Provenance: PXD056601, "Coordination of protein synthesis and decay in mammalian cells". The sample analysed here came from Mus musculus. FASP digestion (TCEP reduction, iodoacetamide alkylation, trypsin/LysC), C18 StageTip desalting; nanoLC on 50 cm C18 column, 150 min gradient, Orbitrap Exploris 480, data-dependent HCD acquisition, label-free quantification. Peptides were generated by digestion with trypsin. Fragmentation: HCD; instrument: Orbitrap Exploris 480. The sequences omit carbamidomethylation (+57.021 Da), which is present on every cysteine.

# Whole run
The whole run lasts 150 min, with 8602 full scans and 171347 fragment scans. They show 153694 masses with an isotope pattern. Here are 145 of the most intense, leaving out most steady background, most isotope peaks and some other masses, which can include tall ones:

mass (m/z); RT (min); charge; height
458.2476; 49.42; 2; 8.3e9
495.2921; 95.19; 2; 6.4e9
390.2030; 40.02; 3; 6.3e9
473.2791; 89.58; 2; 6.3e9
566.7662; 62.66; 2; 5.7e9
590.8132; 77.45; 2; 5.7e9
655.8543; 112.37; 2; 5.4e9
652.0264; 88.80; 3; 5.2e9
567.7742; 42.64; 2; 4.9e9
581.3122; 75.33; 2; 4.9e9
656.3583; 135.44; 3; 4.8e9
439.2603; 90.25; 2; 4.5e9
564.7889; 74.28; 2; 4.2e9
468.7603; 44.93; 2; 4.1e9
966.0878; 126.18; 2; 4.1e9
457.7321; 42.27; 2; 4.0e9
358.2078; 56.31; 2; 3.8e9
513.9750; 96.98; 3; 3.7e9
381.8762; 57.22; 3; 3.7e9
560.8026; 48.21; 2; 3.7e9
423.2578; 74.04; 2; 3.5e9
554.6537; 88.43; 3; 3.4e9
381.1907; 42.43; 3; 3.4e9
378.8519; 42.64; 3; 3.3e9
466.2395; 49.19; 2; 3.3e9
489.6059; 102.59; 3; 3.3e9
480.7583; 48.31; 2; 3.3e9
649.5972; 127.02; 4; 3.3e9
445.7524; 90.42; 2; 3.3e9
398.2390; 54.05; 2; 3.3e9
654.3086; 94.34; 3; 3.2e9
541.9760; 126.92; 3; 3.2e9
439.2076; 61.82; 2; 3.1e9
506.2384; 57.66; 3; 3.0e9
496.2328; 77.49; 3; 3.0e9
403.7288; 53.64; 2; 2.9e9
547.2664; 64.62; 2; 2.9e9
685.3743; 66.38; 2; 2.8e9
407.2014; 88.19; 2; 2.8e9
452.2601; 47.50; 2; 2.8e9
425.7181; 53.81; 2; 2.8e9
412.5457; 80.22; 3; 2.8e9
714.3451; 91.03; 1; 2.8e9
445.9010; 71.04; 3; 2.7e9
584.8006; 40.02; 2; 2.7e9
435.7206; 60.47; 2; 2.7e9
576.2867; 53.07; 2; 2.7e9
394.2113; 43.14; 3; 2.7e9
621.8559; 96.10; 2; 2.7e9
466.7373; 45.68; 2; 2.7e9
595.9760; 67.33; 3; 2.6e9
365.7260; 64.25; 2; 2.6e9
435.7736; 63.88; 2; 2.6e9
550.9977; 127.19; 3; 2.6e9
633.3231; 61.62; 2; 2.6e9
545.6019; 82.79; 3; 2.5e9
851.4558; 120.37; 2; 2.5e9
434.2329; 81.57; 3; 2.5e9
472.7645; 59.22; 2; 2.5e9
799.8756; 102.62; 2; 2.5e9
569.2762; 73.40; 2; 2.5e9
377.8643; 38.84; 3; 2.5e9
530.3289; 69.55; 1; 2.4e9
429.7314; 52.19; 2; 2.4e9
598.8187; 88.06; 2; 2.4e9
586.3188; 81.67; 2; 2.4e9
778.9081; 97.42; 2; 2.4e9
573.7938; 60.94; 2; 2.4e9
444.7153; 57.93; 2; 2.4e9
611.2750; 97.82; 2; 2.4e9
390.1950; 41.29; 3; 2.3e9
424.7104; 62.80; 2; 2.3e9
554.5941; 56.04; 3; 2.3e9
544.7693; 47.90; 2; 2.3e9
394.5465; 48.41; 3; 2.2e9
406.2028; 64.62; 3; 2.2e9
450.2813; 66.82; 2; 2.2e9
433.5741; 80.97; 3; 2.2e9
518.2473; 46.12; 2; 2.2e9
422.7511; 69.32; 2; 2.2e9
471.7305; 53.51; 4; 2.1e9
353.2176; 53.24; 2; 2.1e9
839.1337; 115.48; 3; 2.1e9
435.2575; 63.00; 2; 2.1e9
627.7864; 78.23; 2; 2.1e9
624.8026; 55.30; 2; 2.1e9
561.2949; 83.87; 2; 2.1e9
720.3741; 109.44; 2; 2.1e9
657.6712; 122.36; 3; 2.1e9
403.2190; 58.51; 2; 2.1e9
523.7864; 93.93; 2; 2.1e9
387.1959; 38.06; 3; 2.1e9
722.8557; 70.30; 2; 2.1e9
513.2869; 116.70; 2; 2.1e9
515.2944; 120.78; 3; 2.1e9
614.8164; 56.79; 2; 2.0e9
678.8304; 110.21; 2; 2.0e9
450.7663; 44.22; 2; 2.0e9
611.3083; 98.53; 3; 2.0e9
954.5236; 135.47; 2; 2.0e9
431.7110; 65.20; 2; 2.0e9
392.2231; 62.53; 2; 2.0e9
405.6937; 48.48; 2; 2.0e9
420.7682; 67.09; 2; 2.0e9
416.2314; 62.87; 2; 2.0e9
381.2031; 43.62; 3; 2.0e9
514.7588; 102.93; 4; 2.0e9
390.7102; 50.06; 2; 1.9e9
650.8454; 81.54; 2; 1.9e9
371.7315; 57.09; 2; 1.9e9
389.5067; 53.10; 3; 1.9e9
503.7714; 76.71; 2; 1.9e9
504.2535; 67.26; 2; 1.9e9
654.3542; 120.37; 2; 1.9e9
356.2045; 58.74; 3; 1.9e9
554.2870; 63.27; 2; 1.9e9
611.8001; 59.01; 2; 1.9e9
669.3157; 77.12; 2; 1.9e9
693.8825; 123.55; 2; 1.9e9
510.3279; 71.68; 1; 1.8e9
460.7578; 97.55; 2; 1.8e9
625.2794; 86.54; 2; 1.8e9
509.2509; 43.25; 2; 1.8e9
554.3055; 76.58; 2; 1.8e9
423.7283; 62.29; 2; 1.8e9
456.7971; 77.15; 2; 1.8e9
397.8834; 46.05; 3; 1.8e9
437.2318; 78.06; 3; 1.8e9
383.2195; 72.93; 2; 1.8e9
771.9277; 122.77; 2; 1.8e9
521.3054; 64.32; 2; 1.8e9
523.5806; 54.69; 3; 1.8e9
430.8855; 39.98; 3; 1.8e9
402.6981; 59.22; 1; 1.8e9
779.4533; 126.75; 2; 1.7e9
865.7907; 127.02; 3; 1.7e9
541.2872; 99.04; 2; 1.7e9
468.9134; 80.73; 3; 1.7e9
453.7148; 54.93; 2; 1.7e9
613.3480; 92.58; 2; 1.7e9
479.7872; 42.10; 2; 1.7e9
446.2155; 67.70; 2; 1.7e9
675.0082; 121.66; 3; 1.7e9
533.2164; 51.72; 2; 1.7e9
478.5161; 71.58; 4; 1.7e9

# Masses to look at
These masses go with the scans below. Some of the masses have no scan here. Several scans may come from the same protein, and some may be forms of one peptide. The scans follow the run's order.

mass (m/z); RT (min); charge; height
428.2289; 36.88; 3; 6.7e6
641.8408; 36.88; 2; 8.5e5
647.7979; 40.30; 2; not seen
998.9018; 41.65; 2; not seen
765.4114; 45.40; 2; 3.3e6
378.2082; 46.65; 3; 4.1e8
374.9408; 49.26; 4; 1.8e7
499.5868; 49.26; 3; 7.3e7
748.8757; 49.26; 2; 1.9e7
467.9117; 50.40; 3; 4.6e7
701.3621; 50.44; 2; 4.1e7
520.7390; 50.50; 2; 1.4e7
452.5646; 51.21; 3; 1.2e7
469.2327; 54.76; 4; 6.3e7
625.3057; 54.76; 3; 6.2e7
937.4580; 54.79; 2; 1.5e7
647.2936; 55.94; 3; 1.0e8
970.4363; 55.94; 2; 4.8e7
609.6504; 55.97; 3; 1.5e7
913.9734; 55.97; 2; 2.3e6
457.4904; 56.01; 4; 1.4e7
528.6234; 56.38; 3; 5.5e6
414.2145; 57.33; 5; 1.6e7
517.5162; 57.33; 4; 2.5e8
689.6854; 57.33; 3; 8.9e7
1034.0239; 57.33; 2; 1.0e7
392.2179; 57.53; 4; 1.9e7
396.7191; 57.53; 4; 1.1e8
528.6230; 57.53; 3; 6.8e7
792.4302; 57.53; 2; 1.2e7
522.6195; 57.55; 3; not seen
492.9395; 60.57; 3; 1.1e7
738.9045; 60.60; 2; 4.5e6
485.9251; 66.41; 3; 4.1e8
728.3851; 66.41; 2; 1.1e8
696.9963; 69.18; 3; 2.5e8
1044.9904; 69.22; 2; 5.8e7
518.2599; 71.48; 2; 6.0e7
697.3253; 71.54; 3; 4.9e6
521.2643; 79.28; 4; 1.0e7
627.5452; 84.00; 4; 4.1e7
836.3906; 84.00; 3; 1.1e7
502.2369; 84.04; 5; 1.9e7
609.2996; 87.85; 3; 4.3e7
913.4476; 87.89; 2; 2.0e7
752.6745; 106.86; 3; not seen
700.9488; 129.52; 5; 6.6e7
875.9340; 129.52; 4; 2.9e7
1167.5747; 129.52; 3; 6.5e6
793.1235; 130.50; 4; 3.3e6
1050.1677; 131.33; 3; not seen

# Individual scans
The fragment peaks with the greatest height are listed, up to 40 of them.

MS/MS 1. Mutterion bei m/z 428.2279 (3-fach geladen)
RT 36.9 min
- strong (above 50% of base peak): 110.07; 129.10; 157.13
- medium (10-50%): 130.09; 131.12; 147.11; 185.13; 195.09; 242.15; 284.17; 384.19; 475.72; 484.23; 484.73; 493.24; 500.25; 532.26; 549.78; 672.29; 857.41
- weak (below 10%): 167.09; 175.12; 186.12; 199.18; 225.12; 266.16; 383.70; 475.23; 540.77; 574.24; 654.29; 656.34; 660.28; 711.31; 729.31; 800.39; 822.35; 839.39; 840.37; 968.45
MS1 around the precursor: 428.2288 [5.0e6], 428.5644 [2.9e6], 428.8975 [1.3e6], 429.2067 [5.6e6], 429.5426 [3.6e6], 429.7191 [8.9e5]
Matched peaks:
y1 +K 147.11
y2 +H 284.17
y4 +SE 500.25
y6 +GD 672.29
y7 +K 800.39
y8 +G 857.41
y9++ +Q 493.24
y10++ +L 549.78
b2 +AL 185.13
y1-H2O 129.10
y1-NH3 130.09
y2-H2O 266.16
y6-H2O 654.29
y8-H2O 839.39
y9-NH3 968.45
y9-H2O++ 484.23
y9-NH3++ 484.73
y10-H2O++ 540.77
a2 157.13
internal GK 186.12
internal LQ 242.15
Imm-H 110.07
Top hit: ALLQGKGDSEHK [very strong, 99%]
From: Myosin-9 (Myh9, Q8VDD5)

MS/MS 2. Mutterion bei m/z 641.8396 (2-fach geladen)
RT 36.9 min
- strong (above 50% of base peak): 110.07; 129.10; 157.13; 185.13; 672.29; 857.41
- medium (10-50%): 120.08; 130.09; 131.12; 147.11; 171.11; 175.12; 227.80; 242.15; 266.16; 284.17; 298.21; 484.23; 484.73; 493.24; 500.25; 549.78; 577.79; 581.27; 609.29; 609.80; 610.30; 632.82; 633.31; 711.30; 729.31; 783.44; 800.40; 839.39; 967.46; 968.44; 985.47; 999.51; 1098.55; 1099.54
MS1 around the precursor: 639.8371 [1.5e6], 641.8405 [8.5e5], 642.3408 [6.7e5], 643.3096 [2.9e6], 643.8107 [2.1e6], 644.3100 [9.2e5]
The same neutral mass as scan 1, at another charge and at about the same time. Shared peaks include scan 1's y1, y2, y4, y6, y7, y8, y9++ and y10++.
Matched peaks:
y1 +K 147.11
y2 +H 284.17
y4 +SE 500.25
y6 +GD 672.29
y7 +K 800.40
y8 +G 857.41
y9 +Q 985.47
y9++ 493.24
y10 +L 1098.55
y10++ 549.78
b2 +AL 185.13
b3 +L 298.21
b8 783.44
b10 +SE 999.51
y1-H2O 129.10
y1-NH3 130.09
y2-H2O 266.16
y9-H2O 967.46
y9-NH3 968.44
y9-H2O++ 484.23
y9-NH3++ 484.73
a2 157.13
internal LQ 242.15
Imm-H 110.07
Top hit: ALLQGKGDSEHK [very strong, 99%]
From: Myosin-9 (Myh9, Q8VDD5)

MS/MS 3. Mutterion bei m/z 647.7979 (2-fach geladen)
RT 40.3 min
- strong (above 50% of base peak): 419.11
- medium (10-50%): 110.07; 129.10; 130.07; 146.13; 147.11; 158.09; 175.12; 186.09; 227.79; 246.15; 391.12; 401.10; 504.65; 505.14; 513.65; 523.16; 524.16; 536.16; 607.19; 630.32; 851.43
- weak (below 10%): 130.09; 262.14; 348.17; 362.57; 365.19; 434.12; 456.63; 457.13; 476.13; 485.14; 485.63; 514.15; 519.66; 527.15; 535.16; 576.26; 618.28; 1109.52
Matched peaks:
y1 +K 147.11
y2 +D 262.14
y5 +DQA 576.26
y7 +FK 851.43
y9 +EQ(+0.98) 1109.52
b2 +NA 186.09
y1-H2O 129.10
y1-NH3 130.09
a2 158.09
Top hit: NAEQ(+0.98)FKDQADK [strong, 85%]; or anything else [very weak, 15%]
From: Myosin-9 (Myh9, Q8VDD5)

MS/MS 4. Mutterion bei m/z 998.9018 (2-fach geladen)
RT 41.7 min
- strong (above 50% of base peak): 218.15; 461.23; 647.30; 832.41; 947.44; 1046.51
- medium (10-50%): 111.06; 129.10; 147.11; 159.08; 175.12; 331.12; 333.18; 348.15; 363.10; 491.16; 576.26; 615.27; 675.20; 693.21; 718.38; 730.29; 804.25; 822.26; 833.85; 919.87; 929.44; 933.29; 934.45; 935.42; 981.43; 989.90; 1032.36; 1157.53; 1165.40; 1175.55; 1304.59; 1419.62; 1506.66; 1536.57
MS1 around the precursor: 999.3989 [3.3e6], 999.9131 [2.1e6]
Matched peaks:
y1 +K 147.11
y2 +A 218.15
y3 +D 333.18
y5 +GA 461.23
y6 +D 576.26
y7 +A 647.30
y9 +GK 832.41
y10 +D 947.44
y11 +V 1046.51
y12 +E 1175.55
y13 +E 1304.59
y14 +D 1419.62
y15 +S 1506.66
y16++ +C 833.85
y18++ +GD 919.87
b2 +GT 159.08
b4 +GD 331.12
b5 +C 491.16
b7 +SD 693.21
b8 +E 822.26
b11 +EVD 1165.40
b15 1536.57
y1-H2O 129.10
y10-H2O 929.44
b7-H2O 675.20
b8-H2O 804.25
b9-H2O 933.29
b10-H2O 1032.36
p-H2O++ 989.90
internal DCS 363.10
Top hit: GTGDCSDEEVDGKADGADAK [very strong, 99%]
From: Myosin-9 (Myh9, Q8VDD5)

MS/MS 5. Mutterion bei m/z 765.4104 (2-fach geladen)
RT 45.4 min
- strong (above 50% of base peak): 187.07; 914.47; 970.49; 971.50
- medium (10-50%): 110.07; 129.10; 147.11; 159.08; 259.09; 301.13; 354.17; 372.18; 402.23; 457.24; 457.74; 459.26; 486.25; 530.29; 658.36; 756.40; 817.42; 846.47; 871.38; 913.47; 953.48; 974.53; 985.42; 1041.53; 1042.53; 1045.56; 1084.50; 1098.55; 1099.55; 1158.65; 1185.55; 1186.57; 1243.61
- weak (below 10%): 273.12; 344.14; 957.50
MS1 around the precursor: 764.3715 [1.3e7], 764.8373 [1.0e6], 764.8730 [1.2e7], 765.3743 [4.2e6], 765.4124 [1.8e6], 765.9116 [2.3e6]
Matched peaks:
y1 +K 147.11
y7 846.47
y8 +Q 974.53
y9 +A 1045.56
y10 +L 1158.65
b2 +EE 259.09
b3 +I 372.18
y1-H2O 129.10
y8-NH3 957.50
b3-H2O 354.17
p-H2O++ 756.40
Top hit: EEILAQAKENEKK [very strong, 99%]
From: Myosin-9 (Myh9, Q8VDD5)
Probable co-eluting peptide: GEVGSGAGPGTQAGPSAK [z=2] - b2 187.07, y4 402.23, y5 459.26, y6 530.29, y10 913.47, y11 970.49, y12 1041.53, y13 1098.55

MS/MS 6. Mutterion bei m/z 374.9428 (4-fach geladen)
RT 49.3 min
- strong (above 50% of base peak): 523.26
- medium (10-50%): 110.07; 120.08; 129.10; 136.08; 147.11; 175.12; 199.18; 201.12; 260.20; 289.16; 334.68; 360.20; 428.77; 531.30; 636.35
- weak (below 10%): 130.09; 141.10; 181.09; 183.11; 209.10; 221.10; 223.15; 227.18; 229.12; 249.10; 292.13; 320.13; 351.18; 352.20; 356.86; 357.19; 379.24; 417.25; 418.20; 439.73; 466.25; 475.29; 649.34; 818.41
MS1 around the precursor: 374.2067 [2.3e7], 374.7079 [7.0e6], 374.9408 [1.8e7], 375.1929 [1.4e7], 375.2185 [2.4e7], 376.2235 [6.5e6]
Matched peaks:
y1 +R 175.12
y2 +N 289.16
y3 +K 417.25
y4 +N 531.30
y6++ +TA 352.20
y7 +D 818.41
y8++ +I 466.25
y9+++ +H 356.86
b2 +DL 229.12
a2 201.12
internal NKN 357.19
Imm-H 110.07
Top hit: DLEAHIDTANKNR [very strong, 99%]
From: Myosin-9 (Myh9, Q8VDD5)

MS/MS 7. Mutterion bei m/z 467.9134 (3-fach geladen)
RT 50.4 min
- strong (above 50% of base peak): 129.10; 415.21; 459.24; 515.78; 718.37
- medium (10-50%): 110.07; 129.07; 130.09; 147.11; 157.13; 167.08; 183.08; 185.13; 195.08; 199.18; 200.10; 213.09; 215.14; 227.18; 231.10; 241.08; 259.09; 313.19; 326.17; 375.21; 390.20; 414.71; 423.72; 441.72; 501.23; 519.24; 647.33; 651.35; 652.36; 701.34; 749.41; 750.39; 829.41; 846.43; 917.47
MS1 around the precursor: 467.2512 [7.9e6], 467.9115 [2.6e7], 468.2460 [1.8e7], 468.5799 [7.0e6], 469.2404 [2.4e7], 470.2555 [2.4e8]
Compared with scan 5, this peptide measures about 128.09 Da lighter. Shared peaks include scan 5's b2 and y1. Moved by the same mass: that scan's y7 to 718.37 (y6 here), y8 to 846.43 (y7 here), y9 to 917.47 (y8 here).
Matched peaks:
y1 +K 147.11
y3 +NE 390.20
y4 +E 519.24
y5 +K 647.33
y6 +A 718.37
y7 +Q 846.43
y7++ 423.72
y8 +A 917.47
y8++ 459.24
y9++ +L 515.78
b2 +EE 259.09
y1-H2O 129.10
y1-NH3 130.09
y4-H2O 501.23
y6-NH3 701.34
y7-NH3 829.41
y7-H2O++ 414.71
y7-NH3++ 415.21
b2-H2O 241.08
a2 231.10
internal LA-CO 157.13
internal LA 185.13
internal IL-CO 199.18
internal AQ 200.10
internal IL 227.18
internal LAQ 313.19
Top hit: EEILAQAKENEK [very strong, 99%]
From: Myosin-9 (Myh9, Q8VDD5)

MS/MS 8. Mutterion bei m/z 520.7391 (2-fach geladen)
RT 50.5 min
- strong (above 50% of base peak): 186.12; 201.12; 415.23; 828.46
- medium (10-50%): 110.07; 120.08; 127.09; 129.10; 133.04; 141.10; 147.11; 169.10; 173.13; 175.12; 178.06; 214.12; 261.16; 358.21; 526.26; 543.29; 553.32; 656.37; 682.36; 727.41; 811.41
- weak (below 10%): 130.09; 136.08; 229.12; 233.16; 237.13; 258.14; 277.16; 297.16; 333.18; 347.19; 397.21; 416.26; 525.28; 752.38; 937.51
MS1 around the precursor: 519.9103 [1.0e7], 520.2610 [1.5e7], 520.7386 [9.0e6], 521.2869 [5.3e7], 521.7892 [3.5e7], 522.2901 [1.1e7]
Matched peaks:
y1 +K 147.11
y3 +AE 347.19
y6 +YLQ(+0.98) 752.38
y1-H2O 129.10
y1-NH3 130.09
y2-H2O 258.14
a1 133.04
Imm-Y 136.08
Top hit: CQYLQ(+0.98)AEK [weak, 55%]; or anything else [weak, 45%]
From: Myosin-9 (Myh9, Q8VDD5), if the peptide is right

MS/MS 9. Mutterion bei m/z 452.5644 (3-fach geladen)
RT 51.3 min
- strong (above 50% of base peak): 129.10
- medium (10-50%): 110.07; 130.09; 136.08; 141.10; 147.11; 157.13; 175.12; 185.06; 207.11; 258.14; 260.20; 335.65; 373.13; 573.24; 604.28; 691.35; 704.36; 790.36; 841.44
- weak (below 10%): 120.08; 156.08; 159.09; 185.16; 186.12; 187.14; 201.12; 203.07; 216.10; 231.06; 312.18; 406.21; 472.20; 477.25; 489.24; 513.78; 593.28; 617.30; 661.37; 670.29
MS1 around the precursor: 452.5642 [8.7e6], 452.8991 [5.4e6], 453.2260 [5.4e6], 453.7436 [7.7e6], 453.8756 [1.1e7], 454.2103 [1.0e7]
Matched peaks:
y1 +K 147.11
y7 841.44
y9++ +GK 513.78
b2 +DD 231.06
y1-H2O 129.10
y1-NH3 130.09
y2-H2O 258.14
a2 203.07
Imm-H 110.07
Top hit: DDVGKSVHELEK [strong, 90%]
From: Myosin-9 (Myh9, Q8VDD5)

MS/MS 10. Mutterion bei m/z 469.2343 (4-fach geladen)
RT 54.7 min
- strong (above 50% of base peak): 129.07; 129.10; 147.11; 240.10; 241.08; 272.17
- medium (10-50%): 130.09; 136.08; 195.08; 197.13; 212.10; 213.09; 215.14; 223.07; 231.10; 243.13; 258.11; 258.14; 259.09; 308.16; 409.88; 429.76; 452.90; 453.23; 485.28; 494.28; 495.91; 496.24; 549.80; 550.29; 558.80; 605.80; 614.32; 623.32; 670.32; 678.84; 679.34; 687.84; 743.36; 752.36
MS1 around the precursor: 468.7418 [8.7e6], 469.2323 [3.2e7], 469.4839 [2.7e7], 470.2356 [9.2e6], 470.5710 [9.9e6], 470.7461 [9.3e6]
Matched peaks:
y1 +K 147.11
y7++ 429.76
y8++ +E 494.28
y9++ +E 558.80
y10++ +E 623.32
y11++ +E 687.84
y12++ +E 752.36
b2 +EQ 258.11
y1-H2O 129.10
y1-NH3 130.09
y2-H2O 258.14
y4-H2O 485.28
y9-H2O++ 549.80
y9-NH3++ 550.29
y10-H2O++ 614.32
y11-H2O++ 678.84
y11-NH3++ 679.34
y12-H2O++ 743.36
b2-H2O 240.10
b2-NH3 241.08
internal LE-CO 215.14
internal EE-CO 231.10
internal LE 243.13
internal EE 259.09
Top hit: EQLEEEEEAKRNLEK [very strong, 99%]
From: Myosin-9 (Myh9, Q8VDD5)

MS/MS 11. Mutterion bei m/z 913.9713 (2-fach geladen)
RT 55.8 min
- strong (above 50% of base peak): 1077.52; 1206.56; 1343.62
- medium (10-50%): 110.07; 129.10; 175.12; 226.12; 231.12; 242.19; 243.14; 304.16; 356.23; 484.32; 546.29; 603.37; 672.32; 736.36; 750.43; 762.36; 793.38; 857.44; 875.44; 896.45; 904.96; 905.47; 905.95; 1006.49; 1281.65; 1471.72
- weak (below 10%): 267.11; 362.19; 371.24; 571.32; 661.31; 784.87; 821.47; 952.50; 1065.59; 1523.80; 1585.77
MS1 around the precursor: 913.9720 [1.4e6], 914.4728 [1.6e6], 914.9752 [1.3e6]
Matched peaks:
y1 +R 175.12
y2 +E 304.16
y4 +LE 546.29
y5 +D 661.31
y6 +T 762.36
y7 +I 875.44
y8 +M 1006.49
y9 +A 1077.52
y10 +E 1206.56
y11 +H 1343.62
y11++ 672.32
y12 +K 1471.72
y12++ 736.36
y13 +N 1585.77
y13++ 793.38
b2 +LK 242.19
b3 +N 356.23
b4 +K 484.32
b6 +HE 750.43
b7 +A 821.47
b8 +M 952.50
b9 +I 1065.59
b11 +TD 1281.65
b13 +LE 1523.80
y13-NH3++ 784.87
b5-H2O 603.37
p-H2O++ 904.96
p-NH3++ 905.47
internal KN 243.14
internal HE 267.11
internal KNK 371.24
Imm-H 110.07
Top hit: LKNKHEAMITDLEER [very strong, 99%]
From: Myosin-9 (Myh9, Q8VDD5)

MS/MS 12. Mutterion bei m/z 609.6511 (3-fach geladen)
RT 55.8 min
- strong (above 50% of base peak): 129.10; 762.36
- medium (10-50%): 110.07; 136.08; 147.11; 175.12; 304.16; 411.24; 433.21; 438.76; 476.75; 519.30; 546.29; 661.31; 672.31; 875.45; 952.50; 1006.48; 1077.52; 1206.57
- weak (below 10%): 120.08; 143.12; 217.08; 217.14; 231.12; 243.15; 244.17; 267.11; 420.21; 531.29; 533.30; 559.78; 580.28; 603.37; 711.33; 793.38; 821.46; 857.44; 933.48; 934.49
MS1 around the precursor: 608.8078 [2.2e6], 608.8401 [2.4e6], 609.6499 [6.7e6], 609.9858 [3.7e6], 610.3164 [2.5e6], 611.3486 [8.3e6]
Same neutral mass as scan 11, at another charge and at about the same time. Recurring here: that scan's y5, y6, y7, y8, y9, y10, y11++ and y13++.
Matched peaks:
y1 +R 175.12
y2 +E 304.16
y3 +E 433.21
y4 +L 546.29
y5 +D 661.31
y6 +T 762.36
y7 +I 875.45
y8 +M 1006.48
y9 +A 1077.52
y10 +E 1206.57
y11++ +H 672.31
y13++ +NK 793.38
y14++ +K 857.44
b7 821.46
b7++ 411.24
b8 +M 952.50
b8++ 476.75
b9++ +I 533.30
b5-H2O 603.37
b8-H2O 934.49
internal TD 217.08
internal KN 243.15
internal HE 267.11
Imm-H 110.07
Top hit: LKNKHEAMITDLEER [very strong, 99%]
From: Myosin-9 (Myh9, Q8VDD5)

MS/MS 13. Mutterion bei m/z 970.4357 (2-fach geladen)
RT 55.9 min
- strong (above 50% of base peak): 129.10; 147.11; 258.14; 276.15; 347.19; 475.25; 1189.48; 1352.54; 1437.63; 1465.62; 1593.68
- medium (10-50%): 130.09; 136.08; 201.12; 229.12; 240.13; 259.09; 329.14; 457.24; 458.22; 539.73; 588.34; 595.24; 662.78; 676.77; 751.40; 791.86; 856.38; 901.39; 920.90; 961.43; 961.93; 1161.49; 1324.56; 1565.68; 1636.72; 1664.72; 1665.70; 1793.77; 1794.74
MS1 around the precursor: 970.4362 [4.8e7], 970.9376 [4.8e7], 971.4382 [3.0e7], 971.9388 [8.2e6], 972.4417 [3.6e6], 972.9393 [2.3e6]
Matched peaks:
y1 +K 147.11
y2 +E 276.15
y3 +A 347.19
y4 +Q 475.25
y5 +L 588.34
y6 +Y 751.40
y12++ 791.86
y13++ +E 856.38
y14++ +E 920.90
b2 +VE 229.12
b7 901.39
b9 +CQ 1189.48
b9++ 595.24
b10 +Y 1352.54
b10++ 676.77
b11 +L 1465.62
b12 +Q 1593.68
b13 +A 1664.72
b14 +E 1793.77
y1-H2O 129.10
y1-NH3 130.09
y2-H2O 258.14
y4-H2O 457.24
y4-NH3 458.22
y12-NH3 1565.68
a2 201.12
a9 1161.49
a11 1437.63
a13 1636.72
p-H2O++ 961.43
p-NH3++ 961.93
internal EE 259.09
internal QAE 329.14
Imm-Y 136.08
Top hit: VEEEEERCQYLQAEK [very strong, 99%]
From: Myosin-9 (Myh9, Q8VDD5)

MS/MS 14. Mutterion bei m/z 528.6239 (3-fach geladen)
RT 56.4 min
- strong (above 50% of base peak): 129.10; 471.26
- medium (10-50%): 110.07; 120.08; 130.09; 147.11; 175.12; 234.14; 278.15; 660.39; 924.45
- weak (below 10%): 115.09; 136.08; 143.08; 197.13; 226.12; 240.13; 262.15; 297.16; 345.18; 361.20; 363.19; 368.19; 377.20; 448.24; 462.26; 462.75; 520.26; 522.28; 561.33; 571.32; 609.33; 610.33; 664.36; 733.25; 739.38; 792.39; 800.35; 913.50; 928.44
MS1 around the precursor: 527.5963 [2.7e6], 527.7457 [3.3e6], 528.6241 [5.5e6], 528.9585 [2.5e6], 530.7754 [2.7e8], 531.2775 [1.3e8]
Matched peaks:
y1 +K 147.11
y2 +M 278.15
y5++ +VTD 297.16
y7 +AQ 792.39
y12++ 664.36
y1-H2O 129.10
y1-NH3 130.09
b2-NH3 240.13
b2-H2O++ 120.08
Imm-H 110.07
Top hit: KQIATLHAQVTDMK [strong, 90%]
From: Myosin-9 (Myh9, Q8VDD5)

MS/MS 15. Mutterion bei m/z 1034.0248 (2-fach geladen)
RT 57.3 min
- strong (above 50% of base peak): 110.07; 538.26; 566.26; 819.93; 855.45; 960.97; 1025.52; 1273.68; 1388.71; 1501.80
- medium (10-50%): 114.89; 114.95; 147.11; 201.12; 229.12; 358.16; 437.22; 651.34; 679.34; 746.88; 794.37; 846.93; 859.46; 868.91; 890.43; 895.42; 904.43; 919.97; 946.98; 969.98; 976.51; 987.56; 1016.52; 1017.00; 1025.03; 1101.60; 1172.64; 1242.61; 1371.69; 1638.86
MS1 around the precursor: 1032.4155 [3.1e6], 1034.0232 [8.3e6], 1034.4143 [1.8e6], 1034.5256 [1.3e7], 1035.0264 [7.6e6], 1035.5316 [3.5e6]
Against scan 6, this peptide measures about 570.29 Da heavier. The peaks in common include that scan's b2. Moved by the same mass: scan 6's y2 to 859.46 (y7 here), y3 to 987.56 (y8 here), y4 to 1101.60 (y9 here), y7 to 1388.71 (y12 here).
Matched peaks:
y1 +K 147.11
y7 859.46
y8 +K 987.56
y9 +N 1101.60
y10 +A 1172.64
y11 +T 1273.68
y12 +D 1388.71
y13 +I 1501.80
y14 +H 1638.86
y14++ 819.93
y15++ +A 855.45
y16++ +E 919.97
y17++ +L 976.51
b2 +DL 229.12
b3 +E 358.16
b5 +AH 566.26
b6 +I 679.34
b7 +D 794.37
b8 +T 895.42
b15++ 868.91
b16++ +A 904.43
b17++ +I 960.97
y12-NH3 1371.69
y15-NH3++ 846.93
a2 201.12
a5 538.26
a6 651.34
p-H2O++ 1025.03
p-NH3++ 1025.52
Imm-H 110.07
Top hit: DLEAHIDTANKNREEAIK [very strong, 99%]
From: Myosin-9 (Myh9, Q8VDD5)

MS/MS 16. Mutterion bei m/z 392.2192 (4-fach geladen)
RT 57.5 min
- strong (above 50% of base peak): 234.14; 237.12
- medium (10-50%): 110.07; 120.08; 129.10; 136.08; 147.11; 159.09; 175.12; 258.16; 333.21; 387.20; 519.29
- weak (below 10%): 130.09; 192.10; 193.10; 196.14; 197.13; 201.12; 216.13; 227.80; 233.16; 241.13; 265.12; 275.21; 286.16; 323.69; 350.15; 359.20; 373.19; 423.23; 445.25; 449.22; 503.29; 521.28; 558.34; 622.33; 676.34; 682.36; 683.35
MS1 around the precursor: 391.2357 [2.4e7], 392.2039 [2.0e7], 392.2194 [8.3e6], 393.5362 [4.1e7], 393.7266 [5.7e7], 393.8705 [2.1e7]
Matched peaks:
y1 +K 147.11
y2 +K 275.21
y4 +DM 521.28
y5 +T 622.33
y6+++ +V 241.13
b6++ 323.69
b7++ +A 359.20
b8++ +Q 423.23
y1-H2O 129.10
y1-NH3 130.09
Imm-H 110.07
Top hit: QIAT(-18.01)LHAQVTDMKK [very weak, 35%]; or anything else [moderate, 65%]
From: Myosin-9 (Myh9, Q8VDD5), if the peptide is right

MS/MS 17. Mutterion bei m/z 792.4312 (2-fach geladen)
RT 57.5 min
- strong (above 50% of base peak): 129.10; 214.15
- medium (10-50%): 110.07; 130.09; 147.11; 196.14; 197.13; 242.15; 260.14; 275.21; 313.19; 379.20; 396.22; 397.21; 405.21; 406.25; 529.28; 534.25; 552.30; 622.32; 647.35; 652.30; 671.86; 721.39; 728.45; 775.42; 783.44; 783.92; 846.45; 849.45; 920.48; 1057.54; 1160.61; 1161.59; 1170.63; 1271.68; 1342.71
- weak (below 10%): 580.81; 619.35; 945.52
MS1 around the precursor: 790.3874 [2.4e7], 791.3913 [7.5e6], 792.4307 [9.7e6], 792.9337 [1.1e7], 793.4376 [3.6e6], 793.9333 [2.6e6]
Matched peaks:
y1 +K 147.11
y2 +K 275.21
y3 +M 406.25
y5 +TD 622.32
y6 +V 721.39
y7 +Q 849.45
y8 +A 920.48
y9 +H 1057.54
y9++ 529.28
y10 +L 1170.63
y11 +T 1271.68
y12 +A 1342.71
y12++ 671.86
b2 +QI 242.15
b3 +A 313.19
y1-H2O 129.10
y1-NH3 130.09
b4-H2O 396.22
b4-NH3 397.21
b6-NH3 647.35
b8-NH3 846.45
b9-NH3 945.52
b11-H2O 1160.61
b11-NH3 1161.59
b11-H2O++ 580.81
a2 214.15
p-NH3++ 783.92
internal MK 260.14
Imm-H 110.07
Top hit: QIATLHAQVTDMKK [very strong, 99%]
From: Myosin-9 (Myh9, Q8VDD5)

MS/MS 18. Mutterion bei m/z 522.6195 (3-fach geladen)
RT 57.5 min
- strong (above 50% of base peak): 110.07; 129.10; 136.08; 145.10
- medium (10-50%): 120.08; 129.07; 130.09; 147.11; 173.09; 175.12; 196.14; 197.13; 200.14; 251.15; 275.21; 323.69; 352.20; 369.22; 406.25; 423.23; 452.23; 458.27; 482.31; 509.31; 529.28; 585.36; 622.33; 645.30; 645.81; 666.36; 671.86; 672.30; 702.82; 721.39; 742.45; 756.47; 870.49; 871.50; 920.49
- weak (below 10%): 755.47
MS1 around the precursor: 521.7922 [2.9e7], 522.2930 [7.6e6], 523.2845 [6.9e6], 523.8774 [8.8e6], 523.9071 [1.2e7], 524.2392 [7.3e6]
Compared with scan 17, the neutral mass is about 18.01 Da lighter. Recurring here: scan 17's y1, y2, y3, y5, y6, y8 and y9++.
Matched peaks:
y1 +K 147.11
y2 +K 275.21
y3 +M 406.25
y5 +TD 622.33
y6 +V 721.39
y8 +AQ 920.49
y9++ +H 529.28
b5 509.31
b6++ +H 323.69
b8++ +AQ 423.23
y1-H2O 129.10
y1-NH3 130.09
Imm-H 110.07
Top hit: QIAT(-18.01)LHAQVTDMKK [moderate, 75%]; or anything else [very weak, 25%]
From: Myosin-9 (Myh9, Q8VDD5), if the peptide is right

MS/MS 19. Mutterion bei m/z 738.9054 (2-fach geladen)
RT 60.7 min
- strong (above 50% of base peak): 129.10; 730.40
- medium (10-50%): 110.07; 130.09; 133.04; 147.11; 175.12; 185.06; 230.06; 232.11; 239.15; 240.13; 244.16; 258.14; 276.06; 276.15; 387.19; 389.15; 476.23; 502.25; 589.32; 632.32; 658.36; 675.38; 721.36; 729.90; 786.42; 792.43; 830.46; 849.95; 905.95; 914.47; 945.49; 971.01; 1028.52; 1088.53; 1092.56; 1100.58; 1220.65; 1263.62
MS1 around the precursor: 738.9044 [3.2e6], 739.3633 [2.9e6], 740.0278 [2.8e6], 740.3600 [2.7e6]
Matched peaks:
y1 +K 147.11
y2 +E 276.15
y4 +AE 476.23
y5 +L 589.32
y7 +QL 830.46
y8 +D 945.49
y9 +F 1092.56
y10 +K 1220.65
y1-H2O 129.10
y1-NH3 130.09
y2-H2O 258.14
y3-H2O 387.19
b2-H2O 239.15
b2-NH3 240.13
p-H2O++ 729.90
p-NH3++ 730.40
Top hit: QKKFDQLLAEEK [very strong, 99%]
From: Myosin-9 (Myh9, Q8VDD5) (or a close relative)
Probable co-eluting peptide: CDLEDERVVGKEQGQNLAR [z=3] - y1 175.12, b2 276.06, b3 389.15, y6 658.36, y7 786.42, y10 1100.58

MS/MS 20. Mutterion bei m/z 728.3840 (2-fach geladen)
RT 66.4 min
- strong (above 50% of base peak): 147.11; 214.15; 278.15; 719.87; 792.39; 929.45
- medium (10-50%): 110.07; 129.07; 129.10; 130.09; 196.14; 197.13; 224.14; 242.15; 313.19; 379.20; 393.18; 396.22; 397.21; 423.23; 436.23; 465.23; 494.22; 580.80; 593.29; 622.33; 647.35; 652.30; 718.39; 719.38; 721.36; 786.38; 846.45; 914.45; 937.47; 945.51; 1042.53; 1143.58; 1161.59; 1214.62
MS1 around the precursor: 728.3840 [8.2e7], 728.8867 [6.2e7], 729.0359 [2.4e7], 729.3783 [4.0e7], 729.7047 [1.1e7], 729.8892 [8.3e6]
Compared with scan 17, the neutral mass is about 128.09 Da lighter. Shared peaks include scan 17's b2, b3 and y1. Shifted by that mass, divided by the ion's charge: that scan's y3 to 278.15 (y2 here), y6 to 593.29 (y5 here), y8 to 792.39 (y7 here), y9 to 929.45 (y8 here), y9++ to 465.23 (y8++ here).
Matched peaks:
y1 +K 147.11
y2 +M 278.15
y3 +D 393.18
y5 +VT 593.29
y7 +AQ 792.39
y8 +H 929.45
y8++ 465.23
y9 +L 1042.53
y10 +T 1143.58
y11 +A 1214.62
b2 +QI 242.15
b3 +A 313.19
y1-H2O 129.10
y1-NH3 130.09
b2-H2O 224.14
b4-H2O 396.22
b4-NH3 397.21
b6-NH3 647.35
b7-NH3 718.39
b8-NH3 846.45
b8-H2O++ 423.23
b9-NH3 945.51
b11-NH3 1161.59
b11-H2O++ 580.80
a2 214.15
p-H2O++ 719.38
p-NH3++ 719.87
internal HAQV 436.23
Imm-H 110.07
Top hit: QIATLHAQVTDMK [very strong, 99%]
From: Myosin-9 (Myh9, Q8VDD5)

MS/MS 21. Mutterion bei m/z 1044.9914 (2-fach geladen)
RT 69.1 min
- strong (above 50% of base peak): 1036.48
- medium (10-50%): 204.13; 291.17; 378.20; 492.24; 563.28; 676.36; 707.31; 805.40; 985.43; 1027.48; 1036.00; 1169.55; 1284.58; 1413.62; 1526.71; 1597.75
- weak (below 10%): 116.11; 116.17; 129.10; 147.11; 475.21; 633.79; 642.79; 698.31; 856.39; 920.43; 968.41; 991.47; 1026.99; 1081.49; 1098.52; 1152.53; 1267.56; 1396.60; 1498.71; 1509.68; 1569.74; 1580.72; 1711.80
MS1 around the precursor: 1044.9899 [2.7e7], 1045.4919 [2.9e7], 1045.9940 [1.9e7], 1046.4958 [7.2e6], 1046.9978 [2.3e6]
Matched peaks:
y1 +K 147.11
y2 +G 204.13
y3 +S 291.17
y4 +S 378.20
y5 +N 492.24
y6 +A 563.28
y7 +I 676.36
y8 +E 805.40
y9 +D 920.43
y10 +A 991.47
b7 856.39
b8 +E 985.43
b9 +L 1098.52
b10 +A 1169.55
b11 +D 1284.58
b11++ 642.79
b12 +E 1413.62
b12++ 707.31
b13 +I 1526.71
b14 +A 1597.75
b15 +N 1711.80
y1-H2O 129.10
y5-NH3 475.21
b8-NH3 968.41
b9-NH3 1081.49
b10-NH3 1152.53
b11-NH3 1267.56
b11-H2O++ 633.79
b12-NH3 1396.60
b12-H2O++ 698.31
b13-NH3 1509.68
b14-NH3 1580.72
a13 1498.71
a14 1569.74
p-NH3++ 1036.48
Top hit: QAQQERDELADEIANSSGK [very strong, 99%]
From: Myosin-9 (Myh9, Q8VDD5)

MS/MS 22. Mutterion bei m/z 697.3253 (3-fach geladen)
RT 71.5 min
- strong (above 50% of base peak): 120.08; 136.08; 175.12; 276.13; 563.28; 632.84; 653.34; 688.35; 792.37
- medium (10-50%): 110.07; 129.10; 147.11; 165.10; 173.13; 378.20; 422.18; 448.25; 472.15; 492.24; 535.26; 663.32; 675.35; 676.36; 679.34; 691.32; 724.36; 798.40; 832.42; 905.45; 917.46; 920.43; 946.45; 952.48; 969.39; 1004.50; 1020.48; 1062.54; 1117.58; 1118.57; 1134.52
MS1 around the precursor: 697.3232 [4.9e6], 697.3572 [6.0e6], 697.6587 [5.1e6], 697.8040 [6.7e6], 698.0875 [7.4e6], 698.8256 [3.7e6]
Matched peaks:
y1 +K 147.11
y4 +SSG 378.20
y5 +N 492.24
y6 +A 563.28
y7 +I 676.36
y9 +DE 920.43
y1-H2O 129.10
b8-NH3 969.39
p-H2O+++ 691.32
Top hit: QAQ(+0.98)QERDELADEIANSSGK [very weak, 35%]; or QAQQ(+0.98)ERDELADEIANSSGK [very weak, 25%]; or QAQQER(+0.98)DELADEIANSSGK [very weak, 15%]; or Q(+0.98)AQQERDELADEIANSSGK [very weak, 10%]; or anything else [very weak, 15%]
From: Myosin-9 (Myh9, Q8VDD5)

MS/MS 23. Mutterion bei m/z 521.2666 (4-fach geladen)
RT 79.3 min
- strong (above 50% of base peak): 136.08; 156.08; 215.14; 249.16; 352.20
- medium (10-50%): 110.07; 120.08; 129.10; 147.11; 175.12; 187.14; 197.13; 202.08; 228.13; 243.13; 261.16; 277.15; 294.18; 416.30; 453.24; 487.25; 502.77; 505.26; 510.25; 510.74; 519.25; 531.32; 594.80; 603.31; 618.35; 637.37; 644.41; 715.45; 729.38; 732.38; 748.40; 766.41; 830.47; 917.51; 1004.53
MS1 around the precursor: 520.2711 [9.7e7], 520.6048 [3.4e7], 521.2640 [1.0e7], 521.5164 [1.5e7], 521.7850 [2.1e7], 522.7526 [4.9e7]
Matched peaks:
y1 +K 147.11
y4 +EQT 505.26
y5 +L 618.35
b9++ 519.25
y1-H2O 129.10
y4-H2O 487.25
y6-NH3 729.38
b2-H2O++ 120.08
b9-H2O++ 510.25
b9-NH3++ 510.74
Imm-H 110.07
Top hit: QKHSQAVEELADQLEQTK [weak, 60%]; or anything else [weak, 40%]
From: Myosin-9 (Myh9, Q8VDD5), if the peptide is right
Probable co-eluting peptide: LYEALTPVH [z=2] - y1 156.08, b2 277.15, y3 352.20, y4 453.24, y6 637.37, y7 766.41

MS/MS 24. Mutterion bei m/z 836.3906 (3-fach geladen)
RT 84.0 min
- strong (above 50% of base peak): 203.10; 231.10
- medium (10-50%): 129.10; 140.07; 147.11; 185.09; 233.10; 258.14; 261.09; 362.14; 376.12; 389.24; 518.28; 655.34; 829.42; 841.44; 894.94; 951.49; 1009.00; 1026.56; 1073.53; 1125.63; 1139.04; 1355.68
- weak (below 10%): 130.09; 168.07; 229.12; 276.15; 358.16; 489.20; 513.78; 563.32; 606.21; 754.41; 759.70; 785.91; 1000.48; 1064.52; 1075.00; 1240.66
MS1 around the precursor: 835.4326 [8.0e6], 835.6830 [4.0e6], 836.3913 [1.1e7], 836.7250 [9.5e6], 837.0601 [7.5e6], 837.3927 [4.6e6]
Relative to scan 9, the neutral mass is about 1151.48 Da heavier. Recurring here: that scan's y1, y7 and y9++.
Matched peaks:
y1 +K 147.11
y2 +E 276.15
y3 +L 389.24
y4 +E 518.28
y5 +H 655.34
y6 +V 754.41
y7 +S 841.44
y9 +GK 1026.56
y9++ 513.78
y10 +V 1125.63
y10++ 563.32
y11 +D 1240.66
y12 +D 1355.68
y14++ +SK 785.91
y15++ +S 829.42
y16++ +M 894.94
y17++ +L 951.49
y18++ +D 1009.00
y19++ +E 1073.53
y20++ +M 1139.04
y20+++ 759.70
b2 +TE 231.10
b3 +M 362.14
b5 +ED 606.21
y1-H2O 129.10
y1-NH3 130.09
y2-H2O 258.14
y18-NH3++ 1000.48
y19-H2O++ 1064.52
a2 203.10
internal DL 229.12
internal EM-CO 233.10
internal EM 261.09
internal EDL 358.16
internal MED 376.12
internal MEDL 489.20
Top hit: TEMEDLMSSKDDVGKSVHELEK [very strong, 99%]
From: Myosin-9 (Myh9, Q8VDD5)

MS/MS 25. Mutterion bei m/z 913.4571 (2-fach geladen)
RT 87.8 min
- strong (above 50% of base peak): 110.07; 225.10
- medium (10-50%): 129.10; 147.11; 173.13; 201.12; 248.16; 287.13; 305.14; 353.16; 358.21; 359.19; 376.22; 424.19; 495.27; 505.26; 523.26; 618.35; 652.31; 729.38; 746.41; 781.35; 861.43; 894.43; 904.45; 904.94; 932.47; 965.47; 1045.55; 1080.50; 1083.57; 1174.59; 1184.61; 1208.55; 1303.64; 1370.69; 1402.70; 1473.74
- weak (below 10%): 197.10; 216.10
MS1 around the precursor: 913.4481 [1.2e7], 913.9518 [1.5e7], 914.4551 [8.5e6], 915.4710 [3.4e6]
Matched peaks:
y1 +K 147.11
y2 +T 248.16
y3 +Q 376.22
y4 +E 505.26
y5 +L 618.35
y6 +Q 746.41
y7 +D 861.43
y8 +A 932.47
y9 +L 1045.55
y10 +E 1174.59
y11 +E 1303.64
y12 +V 1402.70
y13 +A 1473.74
b2 +HS 225.10
b3 +Q 353.16
b4 +A 424.19
b5 +V 523.26
b6 +E 652.31
b7 +E 781.35
b8 +L 894.43
b9 +A 965.47
b10 +D 1080.50
b11 +Q 1208.55
y1-H2O 129.10
y3-H2O 358.21
y3-NH3 359.19
y6-NH3 729.38
a2 197.10
a5 495.27
p-H2O++ 904.45
p-NH3++ 904.94
internal SQ 216.10
internal SQA 287.13
Imm-H 110.07
Top hit: HSQAVEELADQLEQTK [strong, 90%]
From: Myosin-9 (Myh9, Q8VDD5)

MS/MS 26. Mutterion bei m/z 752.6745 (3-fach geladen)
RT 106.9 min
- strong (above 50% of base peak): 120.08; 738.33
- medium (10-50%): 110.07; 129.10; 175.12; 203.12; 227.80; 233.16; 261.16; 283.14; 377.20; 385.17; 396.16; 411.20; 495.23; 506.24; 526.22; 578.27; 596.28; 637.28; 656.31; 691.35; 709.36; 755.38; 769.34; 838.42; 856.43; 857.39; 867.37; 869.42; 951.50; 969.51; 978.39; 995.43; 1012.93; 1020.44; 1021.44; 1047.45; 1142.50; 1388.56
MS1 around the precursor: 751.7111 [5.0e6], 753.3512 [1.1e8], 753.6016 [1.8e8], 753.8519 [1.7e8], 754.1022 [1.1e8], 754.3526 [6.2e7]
Matched peaks:
y1 +R 175.12
y3 +AM 377.20
y4 +E 506.24
y5 +M 637.28
y6 +T 738.33
y7 +E 867.37
y8 +Q 995.43
y9 +F 1142.50
y11 +DM 1388.56
y17++ 1021.44
y8-NH3 978.39
y17-NH3++ 1012.93
internal PGQ 283.14
internal PGQQ 411.20
internal PGQQD 526.22
Imm-F 120.08
Top hit: TIPGQQDKDMFQETMEAMR [very strong, 99%]
From: Myosin-9 (Myh9, Q8VDD5)

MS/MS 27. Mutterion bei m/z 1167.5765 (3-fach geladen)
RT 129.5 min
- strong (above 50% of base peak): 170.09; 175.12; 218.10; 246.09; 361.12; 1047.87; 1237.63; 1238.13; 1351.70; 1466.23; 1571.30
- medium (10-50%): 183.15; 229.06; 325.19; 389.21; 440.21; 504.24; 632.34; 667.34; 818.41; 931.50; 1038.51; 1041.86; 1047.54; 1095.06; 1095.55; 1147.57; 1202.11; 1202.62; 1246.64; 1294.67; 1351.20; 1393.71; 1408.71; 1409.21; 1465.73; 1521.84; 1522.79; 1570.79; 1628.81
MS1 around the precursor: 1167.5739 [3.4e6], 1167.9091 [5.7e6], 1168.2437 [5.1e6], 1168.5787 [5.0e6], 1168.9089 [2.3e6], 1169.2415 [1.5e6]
Matched peaks:
y1 +R 175.12
y3 +VD 389.21
y4 +D 504.24
y5 +K 632.34
y6 +W 818.41
y7 +L 931.50
y9 +SE 1147.57
y10 +V 1246.64
y11 +F 1393.71
y17++ 1038.51
y20++ +TLL 1202.11
y21++ +A 1237.63
y23++ +NI 1351.20
y24++ +D 1408.71
y25++ +N 1465.73
y27++ +PL 1570.79
y27+++ 1047.54
b2 +NM 246.09
b3 +D 361.12
b2-NH3 229.06
a2 218.10
internal PLN 325.19
internal DPLN 440.21
internal PLNDNI 667.34
y27+++ iso1 1047.87
y20++ iso1 1202.62
y21++ iso1 1238.13
y23++ iso1 1351.70
y24++ iso1 1409.21
y25++ iso1 1466.23
y27++ iso1 1571.30
Top hit: NMDPLNDNIATLLHQSSDKFVSELWKDVDR [very strong, 99%]
From: Myosin-9 (Myh9, Q8VDD5)

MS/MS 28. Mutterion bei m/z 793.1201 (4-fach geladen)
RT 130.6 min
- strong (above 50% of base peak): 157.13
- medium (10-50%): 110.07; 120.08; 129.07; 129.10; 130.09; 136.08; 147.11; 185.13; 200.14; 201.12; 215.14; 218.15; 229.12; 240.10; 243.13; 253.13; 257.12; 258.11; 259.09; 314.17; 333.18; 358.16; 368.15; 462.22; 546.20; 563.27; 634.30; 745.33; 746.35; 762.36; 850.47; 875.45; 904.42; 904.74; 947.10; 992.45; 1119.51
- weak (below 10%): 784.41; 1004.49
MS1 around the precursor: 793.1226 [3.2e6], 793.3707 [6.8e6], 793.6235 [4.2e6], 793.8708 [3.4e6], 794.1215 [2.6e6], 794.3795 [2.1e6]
Matched peaks:
y1 +K 147.11
y2 +A 218.15
y3 +D 333.18
y4 +E 462.22
y5 +T 563.27
y6 +A 634.30
y7 +Q 762.36
y8 +L 875.45
y9 +E 1004.49
y10 +D 1119.51
y17++ 992.45
b2 +AL 185.13
b3 +E 314.17
y1-H2O 129.10
y1-NH3 130.09
y2-H2O 200.14
y2-NH3 201.12
y7-NH3 745.33
a2 157.13
internal LE-CO 215.14
internal VE 229.12
internal EQ-H2O 240.10
internal LE 243.13
internal QQ 257.12
internal EQ 258.11
internal EE 259.09
internal VEE 358.16
Top hit: ALEQQVEEMKTQLEELEDELQATEDAK with a sodium ion in place of a proton (+21.982 Da) (unlocalised) [strong, 85%]; or anything else [very weak, 15%]
From: Myosin-9 (Myh9, Q8VDD5)

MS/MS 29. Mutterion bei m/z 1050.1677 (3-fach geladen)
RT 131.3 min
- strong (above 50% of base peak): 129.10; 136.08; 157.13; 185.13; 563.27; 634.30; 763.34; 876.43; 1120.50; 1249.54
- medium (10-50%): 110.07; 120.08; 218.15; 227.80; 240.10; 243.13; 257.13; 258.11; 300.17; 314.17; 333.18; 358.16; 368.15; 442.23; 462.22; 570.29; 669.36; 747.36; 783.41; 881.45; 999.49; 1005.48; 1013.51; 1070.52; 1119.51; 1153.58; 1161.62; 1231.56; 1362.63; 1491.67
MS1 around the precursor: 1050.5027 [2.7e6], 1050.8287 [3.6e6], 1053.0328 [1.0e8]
Against scan 28, the neutral mass is about 20.97 Da lighter. Recurring here: scan 28's b2, b3, y2, y3, y4, y5 and y6.
Matched peaks:
y2 +AK 218.15
y3 +D 333.18
y4 +E 462.22
y5 +T 563.27
y6 +A 634.30
y7 +Q(+0.98) 763.34
y8 +L 876.43
y9 +E 1005.48
y10 +D 1120.50
y11 +E 1249.54
y12 +L 1362.63
y13 +E 1491.67
b2 +AL 185.13
b3 +E 314.17
b4 +Q 442.23
b5 +Q 570.29
b6 +V 669.36
y1-H2O 129.10
y21-H2O++ 1231.56
a2 157.13
internal EQ-H2O 240.10
internal LE 243.13
internal QQ 257.13
internal EQ 258.11
internal VEE 358.16
Top hit: ALEQQVEEMKTQLEELEDELQ(+0.98)ATEDAK [very strong, 99%]
From: Myosin-9 (Myh9, Q8VDD5)

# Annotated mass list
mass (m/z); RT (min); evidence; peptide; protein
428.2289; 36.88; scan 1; ALLQGKGDSEHK; Myh9
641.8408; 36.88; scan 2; ALLQGKGDSEHK; Myh9
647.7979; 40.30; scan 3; NAEQ(+0.98)FKDQADK; Myh9
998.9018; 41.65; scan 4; GTGDCSDEEVDGKADGADAK; Myh9
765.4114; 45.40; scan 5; EEILAQAKENEKK; Myh9
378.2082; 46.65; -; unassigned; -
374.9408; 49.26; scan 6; DLEAHIDTANKNR; Myh9
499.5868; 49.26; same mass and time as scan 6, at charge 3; DLEAHIDTANKNR; Myh9
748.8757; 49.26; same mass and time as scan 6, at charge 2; DLEAHIDTANKNR; Myh9
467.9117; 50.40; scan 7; EEILAQAKENEK; Myh9
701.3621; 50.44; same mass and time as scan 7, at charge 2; EEILAQAKENEK; Myh9
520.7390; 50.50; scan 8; CQYLQ(+0.98)AEK (uncertain); Myh9, if the peptide is right
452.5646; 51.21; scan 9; DDVGKSVHELEK; Myh9
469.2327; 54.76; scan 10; EQLEEEEEAKRNLEK; Myh9
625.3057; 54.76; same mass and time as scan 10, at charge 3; EQLEEEEEAKRNLEK; Myh9
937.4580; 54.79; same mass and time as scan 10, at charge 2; EQLEEEEEAKRNLEK; Myh9
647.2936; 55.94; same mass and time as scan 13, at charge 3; VEEEEERCQYLQAEK; Myh9
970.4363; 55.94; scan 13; VEEEEERCQYLQAEK; Myh9
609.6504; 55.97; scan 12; LKNKHEAMITDLEER; Myh9
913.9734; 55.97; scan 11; LKNKHEAMITDLEER; Myh9
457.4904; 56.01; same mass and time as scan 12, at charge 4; LKNKHEAMITDLEER; Myh9
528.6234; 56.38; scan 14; KQIATLHAQVTDMK; Myh9
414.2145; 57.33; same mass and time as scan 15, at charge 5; DLEAHIDTANKNREEAIK; Myh9
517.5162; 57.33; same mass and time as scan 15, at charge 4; DLEAHIDTANKNREEAIK; Myh9
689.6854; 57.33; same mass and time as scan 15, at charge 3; DLEAHIDTANKNREEAIK; Myh9
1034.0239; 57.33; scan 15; DLEAHIDTANKNREEAIK; Myh9
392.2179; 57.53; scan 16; QIAT(-18.01)LHAQVTDMKK (only a guess); Myh9, if the peptide is right
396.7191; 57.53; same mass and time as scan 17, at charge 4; QIATLHAQVTDMKK; Myh9
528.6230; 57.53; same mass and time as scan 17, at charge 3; QIATLHAQVTDMKK; Myh9
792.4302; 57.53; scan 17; QIATLHAQVTDMKK; Myh9
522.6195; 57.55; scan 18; QIAT(-18.01)LHAQVTDMKK (uncertain); Myh9, if the peptide is right
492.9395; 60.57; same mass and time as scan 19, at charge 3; QKKFDQLLAEEK; Myh9 (or a close relative)
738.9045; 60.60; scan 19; QKKFDQLLAEEK; Myh9 (or a close relative)
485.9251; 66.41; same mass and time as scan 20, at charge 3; QIATLHAQVTDMK; Myh9
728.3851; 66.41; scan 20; QIATLHAQVTDMK; Myh9
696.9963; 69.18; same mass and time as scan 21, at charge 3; QAQQERDELADEIANSSGK; Myh9
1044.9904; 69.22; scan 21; QAQQERDELADEIANSSGK; Myh9
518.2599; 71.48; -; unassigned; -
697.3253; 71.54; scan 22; QAQ(+0.98)QERDELADEIANSSGK (site uncertain); Myh9
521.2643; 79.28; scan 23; QKHSQAVEELADQLEQTK (uncertain); Myh9, if the peptide is right
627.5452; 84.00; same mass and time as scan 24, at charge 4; TEMEDLMSSKDDVGKSVHELEK; Myh9
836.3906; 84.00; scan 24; TEMEDLMSSKDDVGKSVHELEK; Myh9
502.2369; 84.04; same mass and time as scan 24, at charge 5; TEMEDLMSSKDDVGKSVHELEK; Myh9
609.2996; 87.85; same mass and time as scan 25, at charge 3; HSQAVEELADQLEQTK; Myh9
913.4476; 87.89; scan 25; HSQAVEELADQLEQTK; Myh9
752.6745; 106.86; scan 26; TIPGQQDKDMFQETMEAMR; Myh9
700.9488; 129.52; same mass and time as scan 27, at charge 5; NMDPLNDNIATLLHQSSDKFVSELWKDVDR; Myh9
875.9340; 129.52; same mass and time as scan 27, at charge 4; NMDPLNDNIATLLHQSSDKFVSELWKDVDR; Myh9
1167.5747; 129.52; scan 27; NMDPLNDNIATLLHQSSDKFVSELWKDVDR; Myh9
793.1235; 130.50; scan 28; ALEQQVEEMKTQLEELEDELQATEDAK and a sodium ion in place of a proton (+21.982 Da), position not fixed by the fragments; Myh9
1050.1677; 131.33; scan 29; ALEQQVEEMKTQLEELEDELQ(+0.98)ATEDAK; Myh9

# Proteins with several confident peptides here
- Scans 1, 2, 3, 4, 5, 6, 7, 9, 10, 11, 12, 13, 14, 15, 17, 19, 20, 21, 22, 24, 25, 26, 27, 28 and 29: 21 peptides of Myosin-9 (Myh9, Q8VDD5). These scans cover residues 309-327, 588-617, 924-938, 1021-1035, 1194-1209, 1235-1246, 1343-1371, 1443-1454, 1504-1525, 1529-1555, 1621-1638, 1662-1674, 1698-1716, 1857-1867 and 1938-1957 of its 1960 residues. 1 of the peptides could also come from a close relative. Scans 8, 16, 18 and 23 may belong here too.